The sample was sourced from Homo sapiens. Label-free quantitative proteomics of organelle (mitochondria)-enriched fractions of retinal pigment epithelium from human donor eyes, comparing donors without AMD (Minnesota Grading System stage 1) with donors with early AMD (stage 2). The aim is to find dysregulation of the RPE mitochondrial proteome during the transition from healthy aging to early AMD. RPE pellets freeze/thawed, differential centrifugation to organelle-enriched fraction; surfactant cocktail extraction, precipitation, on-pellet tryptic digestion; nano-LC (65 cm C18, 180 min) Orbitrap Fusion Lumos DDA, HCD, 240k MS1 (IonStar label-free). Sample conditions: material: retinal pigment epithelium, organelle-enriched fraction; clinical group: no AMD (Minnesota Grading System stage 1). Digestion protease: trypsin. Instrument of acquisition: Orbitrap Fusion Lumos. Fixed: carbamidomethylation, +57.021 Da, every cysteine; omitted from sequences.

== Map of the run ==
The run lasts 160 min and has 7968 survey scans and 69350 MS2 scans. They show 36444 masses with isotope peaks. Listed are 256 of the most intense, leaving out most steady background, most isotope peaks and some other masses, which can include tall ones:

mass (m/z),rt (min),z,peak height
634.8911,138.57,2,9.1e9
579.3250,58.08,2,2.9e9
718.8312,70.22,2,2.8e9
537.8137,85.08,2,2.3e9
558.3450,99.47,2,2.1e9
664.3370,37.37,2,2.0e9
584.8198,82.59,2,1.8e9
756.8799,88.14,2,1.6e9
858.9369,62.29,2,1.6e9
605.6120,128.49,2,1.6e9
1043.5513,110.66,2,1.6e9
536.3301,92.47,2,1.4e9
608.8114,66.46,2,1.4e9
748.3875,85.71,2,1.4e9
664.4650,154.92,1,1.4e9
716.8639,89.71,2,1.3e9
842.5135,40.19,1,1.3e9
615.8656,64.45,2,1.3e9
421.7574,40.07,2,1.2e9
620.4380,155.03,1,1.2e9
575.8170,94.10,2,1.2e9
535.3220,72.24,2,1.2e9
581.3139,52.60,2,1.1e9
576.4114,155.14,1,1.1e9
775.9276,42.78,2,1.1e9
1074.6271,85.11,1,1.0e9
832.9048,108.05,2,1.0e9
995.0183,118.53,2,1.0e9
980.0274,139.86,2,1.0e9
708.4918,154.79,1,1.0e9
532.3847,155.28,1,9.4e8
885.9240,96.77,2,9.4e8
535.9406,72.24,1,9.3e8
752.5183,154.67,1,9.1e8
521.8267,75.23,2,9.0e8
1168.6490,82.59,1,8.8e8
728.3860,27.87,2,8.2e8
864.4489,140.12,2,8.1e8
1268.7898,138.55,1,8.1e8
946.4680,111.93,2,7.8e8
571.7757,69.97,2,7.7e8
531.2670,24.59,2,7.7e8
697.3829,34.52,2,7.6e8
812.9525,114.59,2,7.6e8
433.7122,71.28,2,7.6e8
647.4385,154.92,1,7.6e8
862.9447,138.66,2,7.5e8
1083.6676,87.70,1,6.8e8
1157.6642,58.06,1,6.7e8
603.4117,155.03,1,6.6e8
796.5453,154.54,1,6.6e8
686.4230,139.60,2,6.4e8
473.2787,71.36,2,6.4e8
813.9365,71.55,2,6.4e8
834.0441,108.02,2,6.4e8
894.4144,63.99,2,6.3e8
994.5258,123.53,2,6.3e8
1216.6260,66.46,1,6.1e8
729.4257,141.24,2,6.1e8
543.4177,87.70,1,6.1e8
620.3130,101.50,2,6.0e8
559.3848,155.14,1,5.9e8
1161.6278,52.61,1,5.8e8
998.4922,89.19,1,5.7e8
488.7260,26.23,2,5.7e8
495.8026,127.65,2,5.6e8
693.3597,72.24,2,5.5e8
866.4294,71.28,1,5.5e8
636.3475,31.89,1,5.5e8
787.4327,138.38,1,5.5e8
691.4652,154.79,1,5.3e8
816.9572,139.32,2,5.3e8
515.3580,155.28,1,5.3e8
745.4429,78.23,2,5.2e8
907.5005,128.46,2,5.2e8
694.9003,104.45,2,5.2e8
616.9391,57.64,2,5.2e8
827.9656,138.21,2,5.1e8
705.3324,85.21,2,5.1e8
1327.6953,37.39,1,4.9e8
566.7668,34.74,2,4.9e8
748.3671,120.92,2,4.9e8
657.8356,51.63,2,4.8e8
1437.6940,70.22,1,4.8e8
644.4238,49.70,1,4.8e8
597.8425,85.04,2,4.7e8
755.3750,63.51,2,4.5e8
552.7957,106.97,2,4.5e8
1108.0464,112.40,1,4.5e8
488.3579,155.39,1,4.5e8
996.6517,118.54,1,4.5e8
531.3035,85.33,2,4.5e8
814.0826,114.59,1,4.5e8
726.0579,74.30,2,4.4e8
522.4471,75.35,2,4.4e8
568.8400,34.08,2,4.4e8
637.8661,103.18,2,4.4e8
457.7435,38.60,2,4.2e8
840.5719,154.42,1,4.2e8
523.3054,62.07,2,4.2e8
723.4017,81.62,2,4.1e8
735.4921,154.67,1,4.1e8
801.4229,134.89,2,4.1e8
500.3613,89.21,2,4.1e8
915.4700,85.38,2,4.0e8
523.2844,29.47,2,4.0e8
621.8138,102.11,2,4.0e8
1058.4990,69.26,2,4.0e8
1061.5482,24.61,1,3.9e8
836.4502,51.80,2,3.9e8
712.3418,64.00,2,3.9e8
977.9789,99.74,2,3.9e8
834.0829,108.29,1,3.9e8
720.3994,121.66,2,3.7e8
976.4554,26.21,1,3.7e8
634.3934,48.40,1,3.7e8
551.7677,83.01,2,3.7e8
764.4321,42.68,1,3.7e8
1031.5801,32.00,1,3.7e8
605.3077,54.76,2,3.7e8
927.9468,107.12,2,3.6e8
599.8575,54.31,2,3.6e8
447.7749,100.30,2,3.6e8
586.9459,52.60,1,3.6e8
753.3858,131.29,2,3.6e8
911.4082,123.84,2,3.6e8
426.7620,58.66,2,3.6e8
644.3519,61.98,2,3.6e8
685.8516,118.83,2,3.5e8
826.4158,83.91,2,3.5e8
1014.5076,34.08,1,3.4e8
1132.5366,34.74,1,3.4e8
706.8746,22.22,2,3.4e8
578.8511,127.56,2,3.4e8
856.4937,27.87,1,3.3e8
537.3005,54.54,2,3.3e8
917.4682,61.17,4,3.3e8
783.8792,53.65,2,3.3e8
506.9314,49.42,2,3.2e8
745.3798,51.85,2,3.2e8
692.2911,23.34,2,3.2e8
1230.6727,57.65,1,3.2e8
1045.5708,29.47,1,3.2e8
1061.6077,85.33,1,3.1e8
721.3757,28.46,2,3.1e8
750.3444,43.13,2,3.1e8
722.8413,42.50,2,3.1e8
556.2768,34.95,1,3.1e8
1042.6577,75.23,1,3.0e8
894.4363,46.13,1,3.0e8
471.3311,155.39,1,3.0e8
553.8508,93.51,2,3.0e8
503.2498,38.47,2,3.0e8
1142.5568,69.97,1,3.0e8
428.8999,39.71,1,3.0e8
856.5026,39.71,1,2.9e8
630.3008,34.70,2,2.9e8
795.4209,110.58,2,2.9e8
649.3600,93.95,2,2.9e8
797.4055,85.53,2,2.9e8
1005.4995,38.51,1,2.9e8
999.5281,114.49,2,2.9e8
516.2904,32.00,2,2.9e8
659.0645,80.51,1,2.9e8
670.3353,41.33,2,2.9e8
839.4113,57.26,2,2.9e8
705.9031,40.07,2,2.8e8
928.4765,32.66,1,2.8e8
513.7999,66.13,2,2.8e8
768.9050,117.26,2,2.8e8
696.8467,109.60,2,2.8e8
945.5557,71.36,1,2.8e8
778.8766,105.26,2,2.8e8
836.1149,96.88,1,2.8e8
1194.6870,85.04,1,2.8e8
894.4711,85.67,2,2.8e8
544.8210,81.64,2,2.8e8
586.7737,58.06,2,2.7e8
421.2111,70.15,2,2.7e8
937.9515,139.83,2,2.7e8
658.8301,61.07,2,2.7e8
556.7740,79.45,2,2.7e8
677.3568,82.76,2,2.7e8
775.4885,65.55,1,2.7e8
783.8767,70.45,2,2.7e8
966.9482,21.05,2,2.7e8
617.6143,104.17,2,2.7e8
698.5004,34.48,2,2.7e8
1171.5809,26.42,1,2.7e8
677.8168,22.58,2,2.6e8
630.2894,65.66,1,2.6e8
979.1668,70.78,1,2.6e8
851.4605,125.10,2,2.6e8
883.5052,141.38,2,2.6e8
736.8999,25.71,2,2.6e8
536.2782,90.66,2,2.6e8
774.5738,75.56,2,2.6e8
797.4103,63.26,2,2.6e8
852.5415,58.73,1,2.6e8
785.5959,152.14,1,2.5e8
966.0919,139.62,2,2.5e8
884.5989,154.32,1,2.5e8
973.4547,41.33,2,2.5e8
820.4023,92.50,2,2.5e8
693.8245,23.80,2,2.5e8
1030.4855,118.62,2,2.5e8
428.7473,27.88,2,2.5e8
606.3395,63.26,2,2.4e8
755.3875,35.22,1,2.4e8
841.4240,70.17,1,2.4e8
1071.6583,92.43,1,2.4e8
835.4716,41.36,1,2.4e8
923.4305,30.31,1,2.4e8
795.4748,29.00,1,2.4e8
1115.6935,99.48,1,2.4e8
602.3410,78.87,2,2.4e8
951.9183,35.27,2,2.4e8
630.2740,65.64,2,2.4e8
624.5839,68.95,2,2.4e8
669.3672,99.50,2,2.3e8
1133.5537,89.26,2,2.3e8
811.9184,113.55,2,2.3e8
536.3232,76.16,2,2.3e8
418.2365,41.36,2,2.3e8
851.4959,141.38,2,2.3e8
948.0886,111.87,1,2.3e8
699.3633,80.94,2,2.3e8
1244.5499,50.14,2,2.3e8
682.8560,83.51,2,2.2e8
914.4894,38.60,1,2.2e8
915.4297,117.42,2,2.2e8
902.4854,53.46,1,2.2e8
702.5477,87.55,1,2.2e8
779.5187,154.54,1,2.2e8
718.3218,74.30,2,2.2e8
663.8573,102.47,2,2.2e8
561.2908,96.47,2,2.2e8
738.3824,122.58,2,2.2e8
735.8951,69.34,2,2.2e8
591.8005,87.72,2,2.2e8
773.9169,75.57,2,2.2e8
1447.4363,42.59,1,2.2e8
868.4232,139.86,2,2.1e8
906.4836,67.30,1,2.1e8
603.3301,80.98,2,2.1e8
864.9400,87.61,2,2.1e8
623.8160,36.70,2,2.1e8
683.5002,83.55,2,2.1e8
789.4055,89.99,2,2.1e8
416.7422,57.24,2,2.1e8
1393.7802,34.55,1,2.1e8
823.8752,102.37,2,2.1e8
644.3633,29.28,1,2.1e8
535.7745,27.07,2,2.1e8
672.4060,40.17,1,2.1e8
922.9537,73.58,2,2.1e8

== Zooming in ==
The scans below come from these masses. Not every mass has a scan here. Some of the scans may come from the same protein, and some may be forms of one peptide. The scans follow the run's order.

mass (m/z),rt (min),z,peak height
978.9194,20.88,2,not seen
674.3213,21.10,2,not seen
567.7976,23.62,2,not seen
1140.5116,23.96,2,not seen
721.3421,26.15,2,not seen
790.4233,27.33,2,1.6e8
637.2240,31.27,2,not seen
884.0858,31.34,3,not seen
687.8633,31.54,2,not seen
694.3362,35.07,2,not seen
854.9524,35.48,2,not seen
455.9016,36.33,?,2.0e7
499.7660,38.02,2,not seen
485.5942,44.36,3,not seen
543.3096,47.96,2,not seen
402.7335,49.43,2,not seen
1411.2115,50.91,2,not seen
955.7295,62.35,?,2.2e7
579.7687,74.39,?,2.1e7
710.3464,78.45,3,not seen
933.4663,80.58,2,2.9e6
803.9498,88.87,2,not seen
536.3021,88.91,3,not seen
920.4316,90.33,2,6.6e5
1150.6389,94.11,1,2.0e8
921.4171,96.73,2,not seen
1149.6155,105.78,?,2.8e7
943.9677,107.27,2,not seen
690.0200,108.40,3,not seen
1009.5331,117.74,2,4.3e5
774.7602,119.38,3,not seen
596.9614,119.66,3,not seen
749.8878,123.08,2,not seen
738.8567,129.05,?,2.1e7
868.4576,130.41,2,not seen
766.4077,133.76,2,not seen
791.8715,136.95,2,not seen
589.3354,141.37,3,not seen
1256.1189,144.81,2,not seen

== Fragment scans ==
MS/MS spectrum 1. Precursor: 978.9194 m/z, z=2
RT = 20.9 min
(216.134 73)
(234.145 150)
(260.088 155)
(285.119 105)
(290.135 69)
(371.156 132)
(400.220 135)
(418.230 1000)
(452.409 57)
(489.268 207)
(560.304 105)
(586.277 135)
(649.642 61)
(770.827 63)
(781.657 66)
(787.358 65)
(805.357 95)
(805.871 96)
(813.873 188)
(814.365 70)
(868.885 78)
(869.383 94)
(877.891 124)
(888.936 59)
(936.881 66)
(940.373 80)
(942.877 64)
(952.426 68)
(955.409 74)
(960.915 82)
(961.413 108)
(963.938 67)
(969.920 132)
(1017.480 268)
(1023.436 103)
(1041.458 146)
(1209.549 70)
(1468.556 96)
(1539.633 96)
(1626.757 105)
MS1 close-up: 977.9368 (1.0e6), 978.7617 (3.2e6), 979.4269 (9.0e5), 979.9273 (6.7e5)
Likeliest peptide: SDGAPASDSKPGSSEAAPSSK with an aluminium ion in place of three protons (+23.958 Da); the site is not settled
Confidence: 0.40
Source protein: Brain acid soluble protein 1 (BASP1, P80723), if the peptide is right
Annotation: 216.134: y2-H2O; 234.145: y2; 260.088: b3; 400.220: y4-H2O; 418.230: y4; 489.268: y5; 560.304: y6; 805.357: y17-NH3++; 813.873: y17++; 868.885: y19-H2O++; 869.383: y19-NH3++; 877.891: y19++; 940.373: b10; 969.920: parent-H2O++; 1017.480: y11; 1468.556: b16; 1539.633: b17

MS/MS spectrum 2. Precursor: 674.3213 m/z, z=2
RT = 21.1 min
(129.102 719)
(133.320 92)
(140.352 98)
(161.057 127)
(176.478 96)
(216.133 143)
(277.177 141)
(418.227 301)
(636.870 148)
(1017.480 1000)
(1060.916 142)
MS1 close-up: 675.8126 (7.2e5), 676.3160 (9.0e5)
Likeliest peptide: KSDTPQSPSLNSS
Confidence: 0.40
Source protein: SH3 and multiple ankyrin repeat domains protein 2 (SHANK2, Q9UPX8), if the peptide is right
Annotation: 216.133: b2; 1017.480: y10

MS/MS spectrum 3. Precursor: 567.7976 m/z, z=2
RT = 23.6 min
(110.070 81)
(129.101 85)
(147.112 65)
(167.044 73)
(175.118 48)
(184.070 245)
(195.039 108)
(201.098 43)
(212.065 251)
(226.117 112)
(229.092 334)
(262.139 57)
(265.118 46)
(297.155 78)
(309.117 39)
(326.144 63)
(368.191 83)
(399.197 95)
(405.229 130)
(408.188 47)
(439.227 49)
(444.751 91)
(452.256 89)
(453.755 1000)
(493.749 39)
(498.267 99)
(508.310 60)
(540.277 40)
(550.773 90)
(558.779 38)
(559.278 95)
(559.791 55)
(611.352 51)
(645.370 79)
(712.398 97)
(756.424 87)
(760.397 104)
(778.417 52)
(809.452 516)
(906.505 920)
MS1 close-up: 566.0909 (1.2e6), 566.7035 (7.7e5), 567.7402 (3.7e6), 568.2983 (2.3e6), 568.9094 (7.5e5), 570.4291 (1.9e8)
Likeliest peptide: NNPPTIVHDK
Confidence: 0.99
Source protein: Target of Myb1 membrane trafficking protein (TOM1, O60784)
Annotation: 110.070: imm. H; 129.101: y1-H2O; 147.112: y1; 201.098: a2; 212.065: b2-NH3; 229.092: b2; 262.139: y2; 309.117: b3-NH3; 326.144: b3; 399.197: y3; 405.229: y7++; 444.751: y8-H2O++; 453.755: y8++; 498.267: y4; 508.310: int PPTIV; 559.278: parent-NH3++; 611.352: y5; 645.370: int PPTIVH; 712.398: y6; 809.452: y7; 906.505: y8

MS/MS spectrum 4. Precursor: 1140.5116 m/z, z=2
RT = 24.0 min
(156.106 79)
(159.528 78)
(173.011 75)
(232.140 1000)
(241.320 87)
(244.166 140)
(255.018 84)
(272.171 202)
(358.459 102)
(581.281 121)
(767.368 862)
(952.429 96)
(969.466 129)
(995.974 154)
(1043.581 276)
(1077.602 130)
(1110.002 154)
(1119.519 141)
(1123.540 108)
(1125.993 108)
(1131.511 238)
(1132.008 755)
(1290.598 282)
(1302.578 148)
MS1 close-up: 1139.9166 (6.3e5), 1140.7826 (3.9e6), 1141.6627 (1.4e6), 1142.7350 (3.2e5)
Likeliest peptide: CEAVTADSRPHSPQYPHDGR
Confidence: 0.90
Source protein: 5,6-dihydroxyindole-2-carboxylic acid oxidase (TYRP1, P17643)
Annotation: 232.140: y2; 581.281: y5; 767.368: y13++; 952.429: y8-NH3; 969.466: y8; 995.974: y18++; 1131.511: parent-H2O++; 1132.008: parent-NH3++; 1290.598: y11

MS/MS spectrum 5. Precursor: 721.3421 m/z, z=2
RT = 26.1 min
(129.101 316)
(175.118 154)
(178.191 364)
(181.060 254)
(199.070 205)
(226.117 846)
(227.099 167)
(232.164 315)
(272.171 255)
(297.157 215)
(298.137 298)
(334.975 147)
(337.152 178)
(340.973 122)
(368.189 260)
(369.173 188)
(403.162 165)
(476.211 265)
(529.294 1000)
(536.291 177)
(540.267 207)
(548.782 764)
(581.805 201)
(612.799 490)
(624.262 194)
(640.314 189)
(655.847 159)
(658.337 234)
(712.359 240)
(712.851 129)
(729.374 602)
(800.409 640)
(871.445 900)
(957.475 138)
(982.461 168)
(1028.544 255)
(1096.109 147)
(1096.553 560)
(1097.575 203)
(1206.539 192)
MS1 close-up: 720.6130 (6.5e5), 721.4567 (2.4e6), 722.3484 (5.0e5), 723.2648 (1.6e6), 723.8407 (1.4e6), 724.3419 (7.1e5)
Likeliest peptide: unassigned

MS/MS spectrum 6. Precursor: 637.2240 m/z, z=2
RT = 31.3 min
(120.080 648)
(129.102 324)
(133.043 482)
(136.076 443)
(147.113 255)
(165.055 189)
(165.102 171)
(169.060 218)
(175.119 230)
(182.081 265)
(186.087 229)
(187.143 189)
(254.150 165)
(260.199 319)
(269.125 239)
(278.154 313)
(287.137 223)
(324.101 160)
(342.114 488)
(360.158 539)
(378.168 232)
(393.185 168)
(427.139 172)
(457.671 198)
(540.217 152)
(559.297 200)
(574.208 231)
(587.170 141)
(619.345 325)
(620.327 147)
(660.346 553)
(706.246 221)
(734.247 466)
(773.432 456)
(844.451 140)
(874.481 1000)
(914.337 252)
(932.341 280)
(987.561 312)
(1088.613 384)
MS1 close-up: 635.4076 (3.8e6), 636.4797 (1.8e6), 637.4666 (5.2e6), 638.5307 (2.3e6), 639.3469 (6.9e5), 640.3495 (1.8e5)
Likeliest peptide: FCEHCPTCY
Confidence: 0.98
Source protein: Integrin beta-8 (ITGB8, P26012)
Annotation: 120.080: imm. F; 133.043: imm. C(cam); 136.076: imm. Y; 182.081: y1; 324.101: y2-H2O; 342.114: y2; 427.139: int CEH; 457.671: b7-H2O++; 540.217: y4; 574.208: b4; 587.170: int CEHC; 706.246: a5; 734.247: b5; 914.337: b7-H2O; 932.341: b7

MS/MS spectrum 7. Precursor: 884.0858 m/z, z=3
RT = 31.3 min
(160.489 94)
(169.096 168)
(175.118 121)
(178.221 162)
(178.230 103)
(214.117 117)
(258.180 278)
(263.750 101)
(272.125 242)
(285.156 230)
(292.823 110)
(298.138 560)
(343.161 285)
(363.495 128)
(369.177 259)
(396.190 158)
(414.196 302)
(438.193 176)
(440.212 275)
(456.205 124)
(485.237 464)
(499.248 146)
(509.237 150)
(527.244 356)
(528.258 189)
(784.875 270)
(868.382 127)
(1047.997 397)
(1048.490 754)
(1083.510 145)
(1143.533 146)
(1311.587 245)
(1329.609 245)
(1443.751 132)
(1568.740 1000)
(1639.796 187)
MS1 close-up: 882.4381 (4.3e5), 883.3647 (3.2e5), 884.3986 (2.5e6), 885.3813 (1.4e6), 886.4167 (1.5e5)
Likeliest peptide: AAEAAAAPAESAAPAAGEEPSKEE(me)GEPK
Confidence: 0.05
Alternative assignments: AAEAAAAPAESAAPAAGEEPSKE(me)EGEPK (prob. 0.05); AAEAAAAPAESAAPAAGEEPSKEEGE(me)PK (prob. 0.05); AAEAAAAPAESAAPAAGEE(me)PSKEEGEPK (prob. 0.05)
Same sequence; the site is what is uncertain.
Source protein: Brain acid soluble protein 1 (BASP1, P80723), if the peptide is right
Annotation (first sequence): 169.096: int AP; 214.117: int AAA; 272.125: b3; 285.156: int AAAA; 298.138: int PAE; 343.161: b4; 369.177: int APAE; 396.190: b5-H2O; 414.196: b5; 456.205: int PAESA; 485.237: b6; 499.248: y9-NH3++; 527.244: int PAESAA; 784.875: y15++; 1047.997: y21++; 1048.490: y21++ iso1; 1083.510: y22++; 1143.533: y10; 1311.587: y12-H2O; 1329.609: y12; 1568.740: y15; 1639.796: y16

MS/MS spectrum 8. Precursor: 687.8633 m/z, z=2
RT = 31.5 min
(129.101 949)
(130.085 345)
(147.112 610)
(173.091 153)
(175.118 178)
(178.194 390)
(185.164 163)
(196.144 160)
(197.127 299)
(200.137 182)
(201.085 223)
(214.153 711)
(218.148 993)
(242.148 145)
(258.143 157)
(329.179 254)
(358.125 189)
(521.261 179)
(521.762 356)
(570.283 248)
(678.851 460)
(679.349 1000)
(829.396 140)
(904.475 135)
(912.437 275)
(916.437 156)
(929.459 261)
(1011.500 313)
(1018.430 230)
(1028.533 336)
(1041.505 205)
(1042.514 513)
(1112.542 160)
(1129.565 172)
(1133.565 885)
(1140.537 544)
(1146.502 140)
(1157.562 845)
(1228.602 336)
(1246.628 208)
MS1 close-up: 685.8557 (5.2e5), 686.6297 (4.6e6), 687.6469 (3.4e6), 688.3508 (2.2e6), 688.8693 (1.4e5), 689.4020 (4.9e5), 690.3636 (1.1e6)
Likeliest peptide: QISSLRDEVEAK
Confidence: 0.99
Source protein: Kinesin-1 heavy chain (KIF5B, P33176)
Annotation: 129.101: y1-H2O; 130.085: y1-NH3; 147.112: y1; 173.091: int EA-CO; 200.137: y2-H2O; 201.085: int EA; 214.153: a2; 218.148: y2; 242.148: b2; 329.179: b3; 570.283: b10-H2O++; 678.851: parent-H2O++; 679.349: parent-NH3++; 829.396: y7-NH3; 912.437: b8-NH3; 929.459: b8; 1011.500: b9-NH3; 1028.533: b9; 1133.565: y10; 1140.537: b10-NH3; 1157.562: b10; 1228.602: b11

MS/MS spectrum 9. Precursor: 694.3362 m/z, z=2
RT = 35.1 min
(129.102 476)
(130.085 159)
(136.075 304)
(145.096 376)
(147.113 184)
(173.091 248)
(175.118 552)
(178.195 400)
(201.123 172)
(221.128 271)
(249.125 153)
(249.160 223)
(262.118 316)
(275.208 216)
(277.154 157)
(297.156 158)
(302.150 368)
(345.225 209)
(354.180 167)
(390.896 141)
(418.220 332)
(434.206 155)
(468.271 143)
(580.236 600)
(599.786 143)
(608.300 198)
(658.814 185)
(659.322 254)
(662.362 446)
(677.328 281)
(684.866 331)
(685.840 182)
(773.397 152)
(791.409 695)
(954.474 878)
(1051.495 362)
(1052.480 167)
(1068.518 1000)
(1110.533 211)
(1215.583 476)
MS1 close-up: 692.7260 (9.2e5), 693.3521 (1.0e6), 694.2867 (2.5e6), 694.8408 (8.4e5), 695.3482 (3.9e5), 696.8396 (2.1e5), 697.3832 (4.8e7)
Likeliest peptide: ATFNYENCLKK
Confidence: 0.99
Source protein: Sodium- and chloride-dependent transporter XTRP3 (SLC6A20, Q9NP91)
Annotation: 129.102: y1-H2O; 130.085: y1-NH3; 136.075: imm. Y; 145.096: a2; 147.113: y1; 173.091: b2; 221.128: int TF-CO; 249.125: int TF; 262.118: int FN; 275.208: y2; 302.150: b3-H2O; 434.206: b4; 580.236: b5-NH3; 599.786: y9-NH3++; 608.300: y9++; 658.814: y10++; 662.362: y5; 773.397: y6-H2O; 791.409: y6; 954.474: y7; 1051.495: y8-NH3; 1068.518: y8; 1215.583: y9

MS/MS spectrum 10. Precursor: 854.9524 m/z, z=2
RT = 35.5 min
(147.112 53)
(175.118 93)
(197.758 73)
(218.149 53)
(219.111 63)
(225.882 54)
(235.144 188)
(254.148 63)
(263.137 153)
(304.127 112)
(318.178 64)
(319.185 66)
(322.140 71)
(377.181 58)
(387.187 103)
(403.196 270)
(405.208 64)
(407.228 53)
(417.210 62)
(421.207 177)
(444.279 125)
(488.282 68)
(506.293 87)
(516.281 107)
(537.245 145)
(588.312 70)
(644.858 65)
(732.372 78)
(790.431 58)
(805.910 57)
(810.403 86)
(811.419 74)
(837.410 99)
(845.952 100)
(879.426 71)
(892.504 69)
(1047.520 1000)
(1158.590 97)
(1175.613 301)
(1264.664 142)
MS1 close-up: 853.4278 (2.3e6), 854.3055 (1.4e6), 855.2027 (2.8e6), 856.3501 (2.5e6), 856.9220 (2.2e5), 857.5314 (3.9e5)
Likeliest peptide: VYGTIKPAFNQNSAAK
Confidence: 0.99
Source protein: SH3 and multiple ankyrin repeat domains protein 2 (SHANK2, Q9UPX8)
Annotation: 147.112: y1; 218.149: y2; 219.111: int AF; 235.144: a2; 263.137: b2; 304.127: int YGT-H2O; 322.140: int YGT; 403.196: b4-H2O; 407.228: b8-NH3++; 421.207: b4; 516.281: b5-H2O; 588.312: y11++; 644.858: y12++; 732.372: y7; 845.952: parent-H2O++; 879.426: y8; 1047.520: y10; 1158.590: y11-NH3; 1175.613: y11

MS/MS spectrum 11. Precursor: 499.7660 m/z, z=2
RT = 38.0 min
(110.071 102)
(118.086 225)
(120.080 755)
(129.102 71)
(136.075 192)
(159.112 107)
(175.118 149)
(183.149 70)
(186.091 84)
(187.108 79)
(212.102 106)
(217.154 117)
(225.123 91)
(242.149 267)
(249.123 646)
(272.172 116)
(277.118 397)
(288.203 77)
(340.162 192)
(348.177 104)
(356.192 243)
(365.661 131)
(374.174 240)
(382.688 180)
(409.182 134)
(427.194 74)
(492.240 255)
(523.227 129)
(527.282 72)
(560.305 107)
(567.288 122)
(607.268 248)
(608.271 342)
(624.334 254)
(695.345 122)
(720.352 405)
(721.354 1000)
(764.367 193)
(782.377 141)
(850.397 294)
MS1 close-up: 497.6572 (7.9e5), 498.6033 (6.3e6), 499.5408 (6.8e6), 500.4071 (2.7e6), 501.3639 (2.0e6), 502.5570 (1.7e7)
Likeliest peptide: LQNPNQSVV
Confidence: 0.99
Source protein: 5,6-dihydroxyindole-2-carboxylic acid oxidase (TYRP1, P17643)
Annotation: 118.086: y1; 217.154: y2; 225.123: b2-NH3; 242.149: b2; 356.192: b3; 567.288: b5; 695.345: b6; 764.367: b7-H2O; 782.377: b7

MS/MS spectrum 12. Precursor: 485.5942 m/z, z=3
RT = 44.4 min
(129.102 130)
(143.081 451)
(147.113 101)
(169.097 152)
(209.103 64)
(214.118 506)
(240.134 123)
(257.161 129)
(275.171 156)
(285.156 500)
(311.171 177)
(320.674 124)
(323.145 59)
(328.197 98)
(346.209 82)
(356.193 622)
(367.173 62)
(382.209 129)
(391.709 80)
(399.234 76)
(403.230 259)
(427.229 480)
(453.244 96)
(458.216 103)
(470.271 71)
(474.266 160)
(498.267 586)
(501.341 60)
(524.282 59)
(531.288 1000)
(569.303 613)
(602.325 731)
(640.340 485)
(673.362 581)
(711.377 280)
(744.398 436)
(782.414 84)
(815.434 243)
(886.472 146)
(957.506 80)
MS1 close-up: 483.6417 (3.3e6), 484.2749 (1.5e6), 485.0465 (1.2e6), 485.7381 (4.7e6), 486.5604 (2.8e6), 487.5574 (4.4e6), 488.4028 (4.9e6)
Likeliest peptide: QLQQAAQEQAALR
Confidence: 0.90
Source protein: Pericentrin (PCNT, O95613)
Annotation: 470.271: a4; 498.267: b4; 569.303: b5; 640.340: b6; 815.434: y7; 886.472: y8; 957.506: y9

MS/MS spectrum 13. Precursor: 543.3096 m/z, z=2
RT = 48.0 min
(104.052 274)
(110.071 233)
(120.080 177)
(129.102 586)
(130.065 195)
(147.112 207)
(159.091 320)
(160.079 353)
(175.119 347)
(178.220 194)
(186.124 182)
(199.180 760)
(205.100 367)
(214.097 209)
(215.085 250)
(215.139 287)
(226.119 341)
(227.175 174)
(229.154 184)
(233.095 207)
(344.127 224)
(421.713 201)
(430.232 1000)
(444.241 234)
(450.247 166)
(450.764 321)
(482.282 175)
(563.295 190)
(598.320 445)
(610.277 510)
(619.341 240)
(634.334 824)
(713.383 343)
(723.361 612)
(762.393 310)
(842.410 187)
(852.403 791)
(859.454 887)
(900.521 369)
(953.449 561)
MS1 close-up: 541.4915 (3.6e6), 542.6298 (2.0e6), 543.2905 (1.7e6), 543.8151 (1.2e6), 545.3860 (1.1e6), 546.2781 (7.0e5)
Likeliest peptide: LIPQAGTVMR
Confidence: 0.99
Source protein: Bridge-like lipid transfer protein family member 2 (BLTP2, Q14667)
Annotation: 104.052: imm. M; 175.119: y1; 199.180: a2; 227.175: b2; 421.713: y8-NH3++; 430.232: y8++; 563.295: y5; 634.334: y6; 762.393: y7; 842.410: y8-NH3; 859.454: y8
Another precursor seems to contribute: MTELCFQR [z=2] - 233.095: b2; 450.247: y3; 610.277: y4; 723.361: y5; 852.403: y6; 953.449: y7

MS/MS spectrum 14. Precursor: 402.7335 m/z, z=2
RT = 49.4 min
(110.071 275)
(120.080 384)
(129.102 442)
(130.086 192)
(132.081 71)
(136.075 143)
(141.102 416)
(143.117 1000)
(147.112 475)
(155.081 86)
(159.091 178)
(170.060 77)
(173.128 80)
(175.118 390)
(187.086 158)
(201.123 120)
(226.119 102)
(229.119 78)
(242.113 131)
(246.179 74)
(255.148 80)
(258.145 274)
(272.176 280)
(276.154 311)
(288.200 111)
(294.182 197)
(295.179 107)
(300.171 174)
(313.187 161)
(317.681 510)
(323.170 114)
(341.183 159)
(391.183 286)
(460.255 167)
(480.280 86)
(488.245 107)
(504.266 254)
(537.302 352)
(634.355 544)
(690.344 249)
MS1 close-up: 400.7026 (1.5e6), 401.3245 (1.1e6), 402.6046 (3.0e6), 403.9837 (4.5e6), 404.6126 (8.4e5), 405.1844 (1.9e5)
Likeliest peptide: GIPGSVFK
Confidence: 0.99
Source protein: Glycine dehydrogenase (decarboxylating), mitochondrial (GLDC, P23378)
Annotation: 120.080: imm. F; 129.102: y1-H2O; 130.086: y1-NH3; 143.117: a2; 147.112: y1; 242.113: int PGS; 294.182: y2; 317.681: y6++; 341.183: int PGSV; 480.280: y4; 537.302: y5; 634.355: y6

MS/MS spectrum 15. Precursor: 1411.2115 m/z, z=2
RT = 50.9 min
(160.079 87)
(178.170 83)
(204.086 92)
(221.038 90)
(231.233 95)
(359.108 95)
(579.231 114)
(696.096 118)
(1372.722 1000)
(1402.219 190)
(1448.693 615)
Likeliest peptide: no confident match

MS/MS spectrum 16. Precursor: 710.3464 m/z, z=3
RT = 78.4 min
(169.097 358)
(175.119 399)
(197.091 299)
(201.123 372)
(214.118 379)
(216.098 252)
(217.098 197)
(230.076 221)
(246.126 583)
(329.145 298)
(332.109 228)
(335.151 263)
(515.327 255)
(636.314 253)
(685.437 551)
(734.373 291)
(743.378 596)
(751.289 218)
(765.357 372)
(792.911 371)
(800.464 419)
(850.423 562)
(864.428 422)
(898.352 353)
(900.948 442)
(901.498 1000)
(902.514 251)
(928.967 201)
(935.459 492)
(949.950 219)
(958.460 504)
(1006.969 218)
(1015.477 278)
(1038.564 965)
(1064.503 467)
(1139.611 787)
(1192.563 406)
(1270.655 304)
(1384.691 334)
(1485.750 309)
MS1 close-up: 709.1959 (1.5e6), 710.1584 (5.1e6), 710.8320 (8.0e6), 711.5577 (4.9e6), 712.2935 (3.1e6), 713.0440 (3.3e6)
Likeliest peptide: VNDTDVTNMTHTDAVNLLR
Confidence: 0.99
Source protein: Tyrosine-protein phosphatase non-receptor type 13 (PTPN13, Q12923)
Annotation: 175.119: y1; 197.091: b2-NH3; 201.123: int VT; 214.118: b2; 216.098: int TN; 230.076: int ND; 329.145: b3; 332.109: int DTD; 515.327: y4; 685.437: y6; 734.373: y13-H2O++; 743.378: y13++; 792.911: y14++; 800.464: y7; 850.423: y15++; 900.948: y16++; 901.498: y8; 949.950: y17-NH3++; 958.460: y17++; 1006.969: y18-NH3++; 1015.477: y18++; 1038.564: y9; 1139.611: y10; 1270.655: y11; 1384.691: y12; 1485.750: y13

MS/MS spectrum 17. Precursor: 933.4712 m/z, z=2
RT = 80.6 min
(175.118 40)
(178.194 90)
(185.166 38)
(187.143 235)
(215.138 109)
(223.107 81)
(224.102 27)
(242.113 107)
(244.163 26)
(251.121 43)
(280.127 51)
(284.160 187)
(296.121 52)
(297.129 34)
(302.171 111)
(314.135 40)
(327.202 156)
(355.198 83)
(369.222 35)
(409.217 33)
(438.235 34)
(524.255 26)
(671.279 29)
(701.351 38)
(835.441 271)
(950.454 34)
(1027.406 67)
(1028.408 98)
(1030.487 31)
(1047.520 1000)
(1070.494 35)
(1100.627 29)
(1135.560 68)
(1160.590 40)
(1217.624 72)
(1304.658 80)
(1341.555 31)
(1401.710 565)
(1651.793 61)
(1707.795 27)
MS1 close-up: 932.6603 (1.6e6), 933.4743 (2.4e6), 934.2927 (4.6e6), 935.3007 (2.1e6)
Likeliest peptide: TISYPSGIPDGQLQAYR
Confidence: 0.99
Source protein: Ufm1-specific protease 2 (UFSP2, Q9NUQ7)
Annotation: 175.118: y1; 187.143: a2; 215.138: b2; 224.102: int PSG-H2O; 242.113: int PSG; 284.160: b3-H2O; 302.171: b3; 355.198: int PSGI; 409.217: y3; 524.255: y9++; 701.351: y13++; 835.441: y7; 950.454: y8; 1030.487: y9-NH3; 1047.520: y9; 1070.494: b11-H2O; 1160.590: y10; 1217.624: y11; 1304.658: y12; 1401.710: y13; 1651.793: y15

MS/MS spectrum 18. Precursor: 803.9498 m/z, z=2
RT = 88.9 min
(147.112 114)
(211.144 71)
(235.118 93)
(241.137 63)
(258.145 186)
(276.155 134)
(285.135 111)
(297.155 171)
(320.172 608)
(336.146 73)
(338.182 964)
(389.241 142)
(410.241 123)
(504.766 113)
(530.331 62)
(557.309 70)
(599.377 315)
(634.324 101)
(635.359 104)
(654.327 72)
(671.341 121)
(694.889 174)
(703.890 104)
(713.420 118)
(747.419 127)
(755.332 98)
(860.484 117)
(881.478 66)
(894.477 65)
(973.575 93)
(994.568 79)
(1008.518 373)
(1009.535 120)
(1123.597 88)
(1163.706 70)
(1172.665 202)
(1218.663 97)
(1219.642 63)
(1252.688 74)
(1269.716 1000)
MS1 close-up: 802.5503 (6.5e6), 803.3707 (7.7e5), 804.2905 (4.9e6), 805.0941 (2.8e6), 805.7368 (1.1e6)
Likeliest peptide: SLHPAQIFNPLLEK
Confidence: 0.99
Source protein: Protein sel-1 homolog 3 (SEL1L3, Q68CR1)
Annotation: 147.112: y1; 211.144: int PL; 235.118: int HP; 258.145: y2-H2O; 276.155: y2; 297.155: int PAQ; 320.172: b3-H2O; 338.182: b3; 389.241: y3; 410.241: int PAQI; 504.766: b9++; 557.309: int PAQIF; 599.377: y5; 634.324: b6; 635.359: y11++; 694.889: y12-H2O++; 703.890: y12++; 713.420: y6; 747.419: b7; 860.484: y7; 894.477: b8; 973.575: y8; 1008.518: b9; 1172.665: y10; 1218.663: b11; 1252.688: y11-NH3; 1269.716: y11

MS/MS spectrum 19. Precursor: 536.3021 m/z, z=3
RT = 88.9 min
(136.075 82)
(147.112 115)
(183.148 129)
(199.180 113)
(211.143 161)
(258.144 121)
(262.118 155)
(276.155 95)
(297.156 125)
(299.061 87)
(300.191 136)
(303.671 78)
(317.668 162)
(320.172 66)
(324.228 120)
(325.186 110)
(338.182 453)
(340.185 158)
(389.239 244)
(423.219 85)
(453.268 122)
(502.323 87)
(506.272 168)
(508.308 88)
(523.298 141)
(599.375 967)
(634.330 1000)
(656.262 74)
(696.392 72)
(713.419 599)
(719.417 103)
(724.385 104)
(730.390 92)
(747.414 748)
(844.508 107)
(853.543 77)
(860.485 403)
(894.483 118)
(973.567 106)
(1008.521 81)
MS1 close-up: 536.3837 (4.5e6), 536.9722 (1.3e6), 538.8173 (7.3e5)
The same neutral mass as scan 18, at another charge and at about the same time. The peaks in common include that scan's b9, y1, y2, y3, y5, y6, y7 and y8.
Likeliest peptide: SLHPAQIFNPLLEK
Confidence: 0.99
Source protein: Protein sel-1 homolog 3 (SEL1L3, Q68CR1)
Annotation: 147.112: y1; 183.148: int PL-CO; 211.143: int PL; 258.144: y2-H2O; 262.118: int FN; 276.155: y2; 297.156: int PAQ; 300.191: y5++; 317.668: b6++; 320.172: b3-H2O; 324.228: int PLL; 325.186: int NPL; 338.182: b3; 389.239: y3; 453.268: int PLLE; 502.323: y4; 506.272: b5; 599.375: y5; 634.330: b6; 696.392: y6-NH3; 713.419: y6; 719.417: a7; 730.390: b7-NH3; 747.414: b7; 860.485: y7; 894.483: b8; 973.567: y8; 1008.521: b9

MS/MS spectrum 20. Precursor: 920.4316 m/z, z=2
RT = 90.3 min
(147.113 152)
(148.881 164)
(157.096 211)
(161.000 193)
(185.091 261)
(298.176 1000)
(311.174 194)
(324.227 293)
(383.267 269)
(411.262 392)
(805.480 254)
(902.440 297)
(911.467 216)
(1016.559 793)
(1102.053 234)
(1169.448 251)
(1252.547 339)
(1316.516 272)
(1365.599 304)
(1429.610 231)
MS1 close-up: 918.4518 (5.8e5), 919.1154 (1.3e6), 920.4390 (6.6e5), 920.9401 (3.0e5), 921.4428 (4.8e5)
Likeliest peptide: SPLIIFSDCDM(ox)NNAVK
Confidence: 0.90
Source protein: 4-trimethylaminobutyraldehyde dehydrogenase (ALDH9A1, P49189)
Annotation: 147.113: y1; 157.096: a2; 185.091: b2; 298.176: b3; 324.227: int PLI; 383.267: a4; 411.262: b4; 1169.448: y10; 1316.516: y11; 1429.610: y12

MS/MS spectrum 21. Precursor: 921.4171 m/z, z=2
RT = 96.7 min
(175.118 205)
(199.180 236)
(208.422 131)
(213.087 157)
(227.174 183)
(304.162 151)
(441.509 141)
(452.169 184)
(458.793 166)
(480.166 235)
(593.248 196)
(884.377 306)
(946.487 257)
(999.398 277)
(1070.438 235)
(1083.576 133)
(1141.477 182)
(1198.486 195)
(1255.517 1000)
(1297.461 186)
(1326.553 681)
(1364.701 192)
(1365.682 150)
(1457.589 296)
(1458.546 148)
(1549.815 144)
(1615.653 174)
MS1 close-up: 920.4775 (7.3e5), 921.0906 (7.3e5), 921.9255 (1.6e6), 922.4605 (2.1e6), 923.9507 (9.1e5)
Likeliest peptide: LLGTMAGGAADCSFWER
Confidence: 0.99
Source protein: Proteasome subunit beta type-5 (PSMB5, P28074)
Annotation: 175.118: y1; 199.180: a2; 227.174: b2; 304.162: y2; 884.377: y6; 999.398: y7; 1070.438: y8; 1141.477: y9; 1198.486: y10; 1255.517: y11; 1326.553: y12; 1457.589: y13; 1615.653: y15

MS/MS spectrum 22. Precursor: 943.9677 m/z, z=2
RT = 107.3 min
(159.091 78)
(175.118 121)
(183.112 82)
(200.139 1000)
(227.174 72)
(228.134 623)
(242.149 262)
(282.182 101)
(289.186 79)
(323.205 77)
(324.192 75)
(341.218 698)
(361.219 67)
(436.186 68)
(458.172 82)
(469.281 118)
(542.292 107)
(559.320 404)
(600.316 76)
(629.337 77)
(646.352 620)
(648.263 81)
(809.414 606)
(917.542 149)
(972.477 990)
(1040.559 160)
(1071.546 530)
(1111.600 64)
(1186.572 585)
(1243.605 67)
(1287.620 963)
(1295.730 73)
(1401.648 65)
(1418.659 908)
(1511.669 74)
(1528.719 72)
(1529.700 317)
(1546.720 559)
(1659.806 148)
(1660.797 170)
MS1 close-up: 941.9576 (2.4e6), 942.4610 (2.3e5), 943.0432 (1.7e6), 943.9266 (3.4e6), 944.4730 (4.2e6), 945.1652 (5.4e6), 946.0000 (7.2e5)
Likeliest peptide: NLLQMTDVYYSPTSVR
Confidence: 0.99
Source protein: Protein HEG homolog 1 (HEG1, Q9ULI3)
Annotation: 175.118: y1; 200.139: a2; 227.174: int LL; 228.134: b2; 242.149: int LQ; 323.205: b3-H2O; 324.192: b3-NH3; 341.218: b3; 361.219: y3; 469.281: b4; 542.292: y5-NH3; 559.320: y5; 600.316: b5; 646.352: y6; 809.414: y7; 972.477: y8; 1071.546: y9; 1186.572: y10; 1287.620: y11; 1418.659: y12; 1528.719: y13-H2O; 1529.700: y13-NH3; 1546.720: y13; 1659.806: y14; 1660.797: y14 iso1

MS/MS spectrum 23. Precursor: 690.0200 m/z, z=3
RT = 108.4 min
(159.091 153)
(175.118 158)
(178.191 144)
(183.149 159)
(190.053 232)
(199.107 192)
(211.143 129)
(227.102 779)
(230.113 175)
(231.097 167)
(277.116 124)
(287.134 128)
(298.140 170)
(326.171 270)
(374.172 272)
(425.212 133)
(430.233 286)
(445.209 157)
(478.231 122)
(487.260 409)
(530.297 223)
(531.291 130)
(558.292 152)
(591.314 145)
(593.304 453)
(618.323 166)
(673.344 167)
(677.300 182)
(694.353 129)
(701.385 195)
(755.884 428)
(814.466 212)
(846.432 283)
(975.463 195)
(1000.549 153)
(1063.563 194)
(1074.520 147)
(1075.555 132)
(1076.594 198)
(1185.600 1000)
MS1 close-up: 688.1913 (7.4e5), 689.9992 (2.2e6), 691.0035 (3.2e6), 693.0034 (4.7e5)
Likeliest peptide: APEFLPEVPLGQLHDSYR
Confidence: 0.90
Source protein: Bridge-like lipid transfer protein family member 2 (BLTP2, Q14667)
Annotation: 175.118: y1; 298.140: b3; 326.171: int PEV; 374.172: int PEF; 425.212: y3; 445.209: b4; 530.297: a5; 558.292: b5; 593.304: y10++; 677.300: y5; 755.884: y13++; 975.463: y8; 1185.600: y10

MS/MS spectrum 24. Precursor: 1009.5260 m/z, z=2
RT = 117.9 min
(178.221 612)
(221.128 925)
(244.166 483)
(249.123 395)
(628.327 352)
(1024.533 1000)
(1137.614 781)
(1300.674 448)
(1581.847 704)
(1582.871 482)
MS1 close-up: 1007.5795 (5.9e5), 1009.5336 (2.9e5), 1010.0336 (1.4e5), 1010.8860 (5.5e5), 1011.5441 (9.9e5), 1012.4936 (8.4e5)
Likeliest peptide: TFSTPALYIYTSGTTGLPK
Confidence: 0.90
Source protein: Long-chain fatty acid transport protein 2 (SLC27A2, O14975)
Annotation: 221.128: a2; 244.166: y2; 249.123: b2; 1024.533: y10; 1137.614: y11; 1300.674: y12; 1581.847: y15

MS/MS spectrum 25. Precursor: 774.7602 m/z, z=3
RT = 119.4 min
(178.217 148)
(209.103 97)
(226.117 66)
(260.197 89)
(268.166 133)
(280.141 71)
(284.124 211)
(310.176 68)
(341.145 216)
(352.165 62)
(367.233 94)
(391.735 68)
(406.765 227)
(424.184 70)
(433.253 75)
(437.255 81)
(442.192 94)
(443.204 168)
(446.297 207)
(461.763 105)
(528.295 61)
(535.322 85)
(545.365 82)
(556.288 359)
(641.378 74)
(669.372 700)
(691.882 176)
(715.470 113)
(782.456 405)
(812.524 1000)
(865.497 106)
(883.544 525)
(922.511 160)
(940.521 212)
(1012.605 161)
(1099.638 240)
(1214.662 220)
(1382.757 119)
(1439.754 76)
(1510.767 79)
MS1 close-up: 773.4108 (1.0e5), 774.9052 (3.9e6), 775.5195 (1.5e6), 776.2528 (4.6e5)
Likeliest peptide: HAAYILLTGPADSEAPGLVSVIK
Confidence: 0.99
Source protein: Protein FAM234A (FAM234A, Q9H0X4)
Annotation: 209.103: b2; 226.117: int GPA; 260.197: y2; 268.166: int PGL; 280.141: b3; 284.124: int PAD; 341.145: int GPAD; 367.233: int PGLV; 391.735: b7++; 406.765: y8++; 433.253: b8-H2O++; 443.204: b4; 446.297: y4; 461.763: b9-H2O++; 528.295: a5; 545.365: y5; 556.288: b5; 641.378: a6; 669.372: b6; 691.882: y14++; 715.470: y7; 782.456: b7; 812.524: y8; 865.497: b8-H2O; 922.511: b9-H2O; 940.521: b9; 1012.605: y10; 1099.638: y11; 1214.662: y12; 1382.757: y14; 1510.767: b15

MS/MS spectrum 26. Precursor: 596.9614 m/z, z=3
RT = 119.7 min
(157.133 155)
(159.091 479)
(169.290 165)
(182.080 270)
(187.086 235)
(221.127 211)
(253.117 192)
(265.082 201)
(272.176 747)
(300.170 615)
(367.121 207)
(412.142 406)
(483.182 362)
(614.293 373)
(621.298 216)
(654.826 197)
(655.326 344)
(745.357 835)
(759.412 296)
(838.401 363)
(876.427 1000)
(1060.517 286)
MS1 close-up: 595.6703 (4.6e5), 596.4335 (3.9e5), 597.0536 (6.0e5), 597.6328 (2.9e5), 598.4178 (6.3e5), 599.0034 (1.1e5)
Likeliest peptide: LWFTLDHPPKDWAY
Confidence: 0.90
Source protein: NADH-cytochrome b5 reductase 1 (CYB5R1, Q9UHQ9)
Annotation: 159.091: imm. W; 182.080: y1; 253.117: y2; 272.176: a2; 300.170: b2; 621.298: y10++; 745.357: y12++; 838.401: y13++; 876.427: y7

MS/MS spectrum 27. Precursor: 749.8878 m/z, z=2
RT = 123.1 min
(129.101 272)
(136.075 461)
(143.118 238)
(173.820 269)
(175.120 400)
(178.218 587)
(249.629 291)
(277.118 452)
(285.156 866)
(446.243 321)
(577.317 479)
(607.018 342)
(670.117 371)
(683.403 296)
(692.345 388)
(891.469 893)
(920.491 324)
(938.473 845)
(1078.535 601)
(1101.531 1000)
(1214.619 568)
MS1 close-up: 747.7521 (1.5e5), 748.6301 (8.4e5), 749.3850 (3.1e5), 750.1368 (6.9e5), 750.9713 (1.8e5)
Likeliest peptide: NGLIYFVDGTMIR
Confidence: 0.99
Source protein: Teneurin-3 (TENM3, Q9P273)
Annotation: 136.075: imm. Y; 175.120: y1; 285.156: b3; 577.317: y5; 692.345: y6; 938.473: y8; 1101.531: y9; 1214.619: y10

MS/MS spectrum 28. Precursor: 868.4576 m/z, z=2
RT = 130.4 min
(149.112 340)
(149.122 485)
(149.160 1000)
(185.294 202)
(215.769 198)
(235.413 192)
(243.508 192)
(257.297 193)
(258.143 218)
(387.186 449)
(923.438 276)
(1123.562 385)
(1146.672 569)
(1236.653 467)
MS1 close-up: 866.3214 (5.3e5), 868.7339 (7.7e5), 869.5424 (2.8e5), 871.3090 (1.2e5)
Likeliest peptide: not identified

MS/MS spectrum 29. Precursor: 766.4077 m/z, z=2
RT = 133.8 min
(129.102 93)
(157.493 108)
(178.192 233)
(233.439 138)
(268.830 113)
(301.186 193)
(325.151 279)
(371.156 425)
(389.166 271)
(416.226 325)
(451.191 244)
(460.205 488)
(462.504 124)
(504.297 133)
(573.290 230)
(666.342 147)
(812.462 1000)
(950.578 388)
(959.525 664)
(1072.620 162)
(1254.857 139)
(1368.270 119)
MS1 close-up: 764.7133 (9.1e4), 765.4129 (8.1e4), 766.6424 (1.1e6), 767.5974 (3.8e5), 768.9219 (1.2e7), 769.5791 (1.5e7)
Likeliest peptide: (ac)-TTSGALFPSLVPGSR
Confidence: 0.90
Source protein: Proteasomal ubiquitin receptor ADRM1 (ADRM1, Q16186)
Annotation: 371.156: b4-H2O; 389.166: b4; 416.226: y4; 460.205: b5; 573.290: b6; 812.462: y8; 959.525: y9; 1072.620: y10

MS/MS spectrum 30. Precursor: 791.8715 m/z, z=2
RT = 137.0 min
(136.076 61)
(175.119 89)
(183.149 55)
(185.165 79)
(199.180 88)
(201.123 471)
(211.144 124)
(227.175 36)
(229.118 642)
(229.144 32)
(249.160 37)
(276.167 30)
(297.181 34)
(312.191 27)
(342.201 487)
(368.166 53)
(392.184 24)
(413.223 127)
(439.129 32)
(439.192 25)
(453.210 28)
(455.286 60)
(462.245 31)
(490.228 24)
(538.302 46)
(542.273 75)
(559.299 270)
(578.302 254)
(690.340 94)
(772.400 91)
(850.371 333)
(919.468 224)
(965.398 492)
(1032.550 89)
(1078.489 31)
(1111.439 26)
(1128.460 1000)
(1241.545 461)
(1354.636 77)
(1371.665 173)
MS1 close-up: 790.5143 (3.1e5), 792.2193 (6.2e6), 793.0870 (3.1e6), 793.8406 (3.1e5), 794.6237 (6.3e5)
Likeliest peptide: DLLLYDCMPWTR
Confidence: 0.99
Source protein: Beta-2-syntrophin (SNTB2, Q13425)
Annotation: 136.076: imm. Y; 175.119: y1; 199.180: int LL-CO; 201.123: a2; 227.175: int LL; 229.118: b2; 276.167: y2; 342.201: b3; 392.184: int LYD; 439.129: int YDC; 455.286: b4; 462.245: y3; 542.273: y4-NH3; 559.299: y4; 690.340: y5; 850.371: y6; 965.398: y7; 1111.439: y8-NH3; 1128.460: y8; 1241.545: y9; 1354.636: y10

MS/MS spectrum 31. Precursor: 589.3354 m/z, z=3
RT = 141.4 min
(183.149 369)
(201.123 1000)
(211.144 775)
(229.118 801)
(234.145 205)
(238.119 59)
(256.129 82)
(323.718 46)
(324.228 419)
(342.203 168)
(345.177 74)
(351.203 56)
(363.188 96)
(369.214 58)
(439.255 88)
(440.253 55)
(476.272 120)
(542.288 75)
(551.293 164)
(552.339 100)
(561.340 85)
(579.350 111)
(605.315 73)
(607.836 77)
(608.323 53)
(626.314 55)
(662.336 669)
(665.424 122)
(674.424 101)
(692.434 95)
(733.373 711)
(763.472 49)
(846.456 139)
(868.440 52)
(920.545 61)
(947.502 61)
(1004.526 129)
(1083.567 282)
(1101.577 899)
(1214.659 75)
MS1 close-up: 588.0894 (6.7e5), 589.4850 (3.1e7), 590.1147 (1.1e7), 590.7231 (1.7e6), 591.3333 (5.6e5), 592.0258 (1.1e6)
Likeliest peptide: DLLPLLPGTIAGEIESK
Confidence: 0.99
Source protein: Integrin beta-8 (ITGB8, P26012)
Annotation: 183.149: int LP-CO; 201.123: a2; 211.144: int LP; 229.118: b2; 234.145: y2; 238.119: int PGT-H2O; 256.129: int PGT; 324.228: int LLP; 342.203: b3; 345.177: y3-H2O; 363.188: y3; 369.214: int LPGT; 439.255: b4; 440.253: int PGTIA; 476.272: y4; 542.288: y11-H2O++; 551.293: y11++; 552.339: b5; 579.350: int PLLPGT; 605.315: y5; 607.836: y12++; 662.336: y6; 665.424: b6; 733.373: y7; 846.456: y8; 920.545: b9; 947.502: y9; 1004.526: y10; 1083.567: y11-H2O; 1101.577: y11; 1214.659: y12

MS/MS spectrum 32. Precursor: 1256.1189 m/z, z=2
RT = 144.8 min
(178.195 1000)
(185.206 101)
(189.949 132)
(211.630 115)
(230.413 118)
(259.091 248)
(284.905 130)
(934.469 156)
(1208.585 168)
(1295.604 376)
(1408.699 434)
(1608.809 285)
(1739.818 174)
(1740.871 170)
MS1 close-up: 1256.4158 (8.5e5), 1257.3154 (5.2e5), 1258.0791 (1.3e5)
Likeliest peptide: EEIFGPVMSILSFDTEAEVLER
Confidence: 0.90
Source protein: 4-trimethylaminobutyraldehyde dehydrogenase (ALDH9A1, P49189)
Annotation: 259.091: b2; 1208.585: y10; 1295.604: y11; 1408.699: y12; 1608.809: y14; 1739.818: y15

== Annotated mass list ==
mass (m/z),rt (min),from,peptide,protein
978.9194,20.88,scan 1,SDGAPASDSKPGSSEAAPSSK + an aluminium ion in place of three protons (+23.958 Da) (site open) (only a guess),"BASP1, if the peptide is right"
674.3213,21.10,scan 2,KSDTPQSPSLNSS (only a guess),"SHANK2, if the peptide is right"
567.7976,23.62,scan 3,NNPPTIVHDK,TOM1
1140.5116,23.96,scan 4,CEAVTADSRPHSPQYPHDGR,TYRP1
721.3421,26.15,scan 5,not assigned,-
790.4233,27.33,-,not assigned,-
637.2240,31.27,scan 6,FCEHCPTCY,ITGB8
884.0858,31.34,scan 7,AAEAAAAPAESAAPAAGEEPSKEE(me)GEPK (only a guess),"BASP1, if the peptide is right"
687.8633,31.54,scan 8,QISSLRDEVEAK,KIF5B
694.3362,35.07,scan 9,ATFNYENCLKK,SLC6A20
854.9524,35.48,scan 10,VYGTIKPAFNQNSAAK,SHANK2
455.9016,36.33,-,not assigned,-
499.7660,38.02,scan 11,LQNPNQSVV,TYRP1
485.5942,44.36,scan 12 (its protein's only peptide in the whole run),QLQQAAQEQAALR,PCNT (rests on one peptide)
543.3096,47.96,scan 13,LIPQAGTVMR,BLTP2
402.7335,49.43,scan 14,GIPGSVFK,GLDC
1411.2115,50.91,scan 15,not assigned,-
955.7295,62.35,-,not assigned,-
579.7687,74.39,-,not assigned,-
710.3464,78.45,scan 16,VNDTDVTNMTHTDAVNLLR,PTPN13
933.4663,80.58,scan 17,TISYPSGIPDGQLQAYR,UFSP2
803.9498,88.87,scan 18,SLHPAQIFNPLLEK,SEL1L3
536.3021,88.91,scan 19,SLHPAQIFNPLLEK,SEL1L3
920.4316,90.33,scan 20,SPLIIFSDCDM(ox)NNAVK,ALDH9A1
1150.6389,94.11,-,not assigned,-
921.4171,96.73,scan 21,LLGTMAGGAADCSFWER,PSMB5
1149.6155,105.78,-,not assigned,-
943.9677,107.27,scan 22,NLLQMTDVYYSPTSVR,HEG1
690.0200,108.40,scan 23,APEFLPEVPLGQLHDSYR,BLTP2
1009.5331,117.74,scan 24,TFSTPALYIYTSGTTGLPK,SLC27A2
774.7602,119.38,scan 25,HAAYILLTGPADSEAPGLVSVIK,FAM234A
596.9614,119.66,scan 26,LWFTLDHPPKDWAY,CYB5R1
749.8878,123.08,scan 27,NGLIYFVDGTMIR,TENM3
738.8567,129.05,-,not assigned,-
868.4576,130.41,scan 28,not assigned,-
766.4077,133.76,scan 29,(ac)-TTSGALFPSLVPGSR,ADRM1
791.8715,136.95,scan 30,DLLLYDCMPWTR,SNTB2
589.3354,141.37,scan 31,DLLPLLPGTIAGEIESK,ITGB8
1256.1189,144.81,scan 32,EEIFGPVMSILSFDTEAEVLER,ALDH9A1

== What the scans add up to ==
- Scans 4 and 11: 2 peptides of 5,6-dihydroxyindole-2-carboxylic acid oxidase (TYRP1, P17643). These scans cover residues 65-84 and 529-537 of its 537 residues.
- Scans 6 and 31: 2 peptides of Integrin beta-8 (ITGB8, P26012). These scans cover residues 353-369 and 623-631 of its 769 residues.
- Scans 13 and 23: 2 peptides of Bridge-like lipid transfer protein family member 2 (BLTP2, Q14667). These scans cover residues 1231-1248 and 1362-1371 of its 2235 residues.
- Scans 20 and 32: 2 peptides of 4-trimethylaminobutyraldehyde dehydrogenase (ALDH9A1, P49189). These scans cover residues 259-274 and 390-411 of its 494 residues.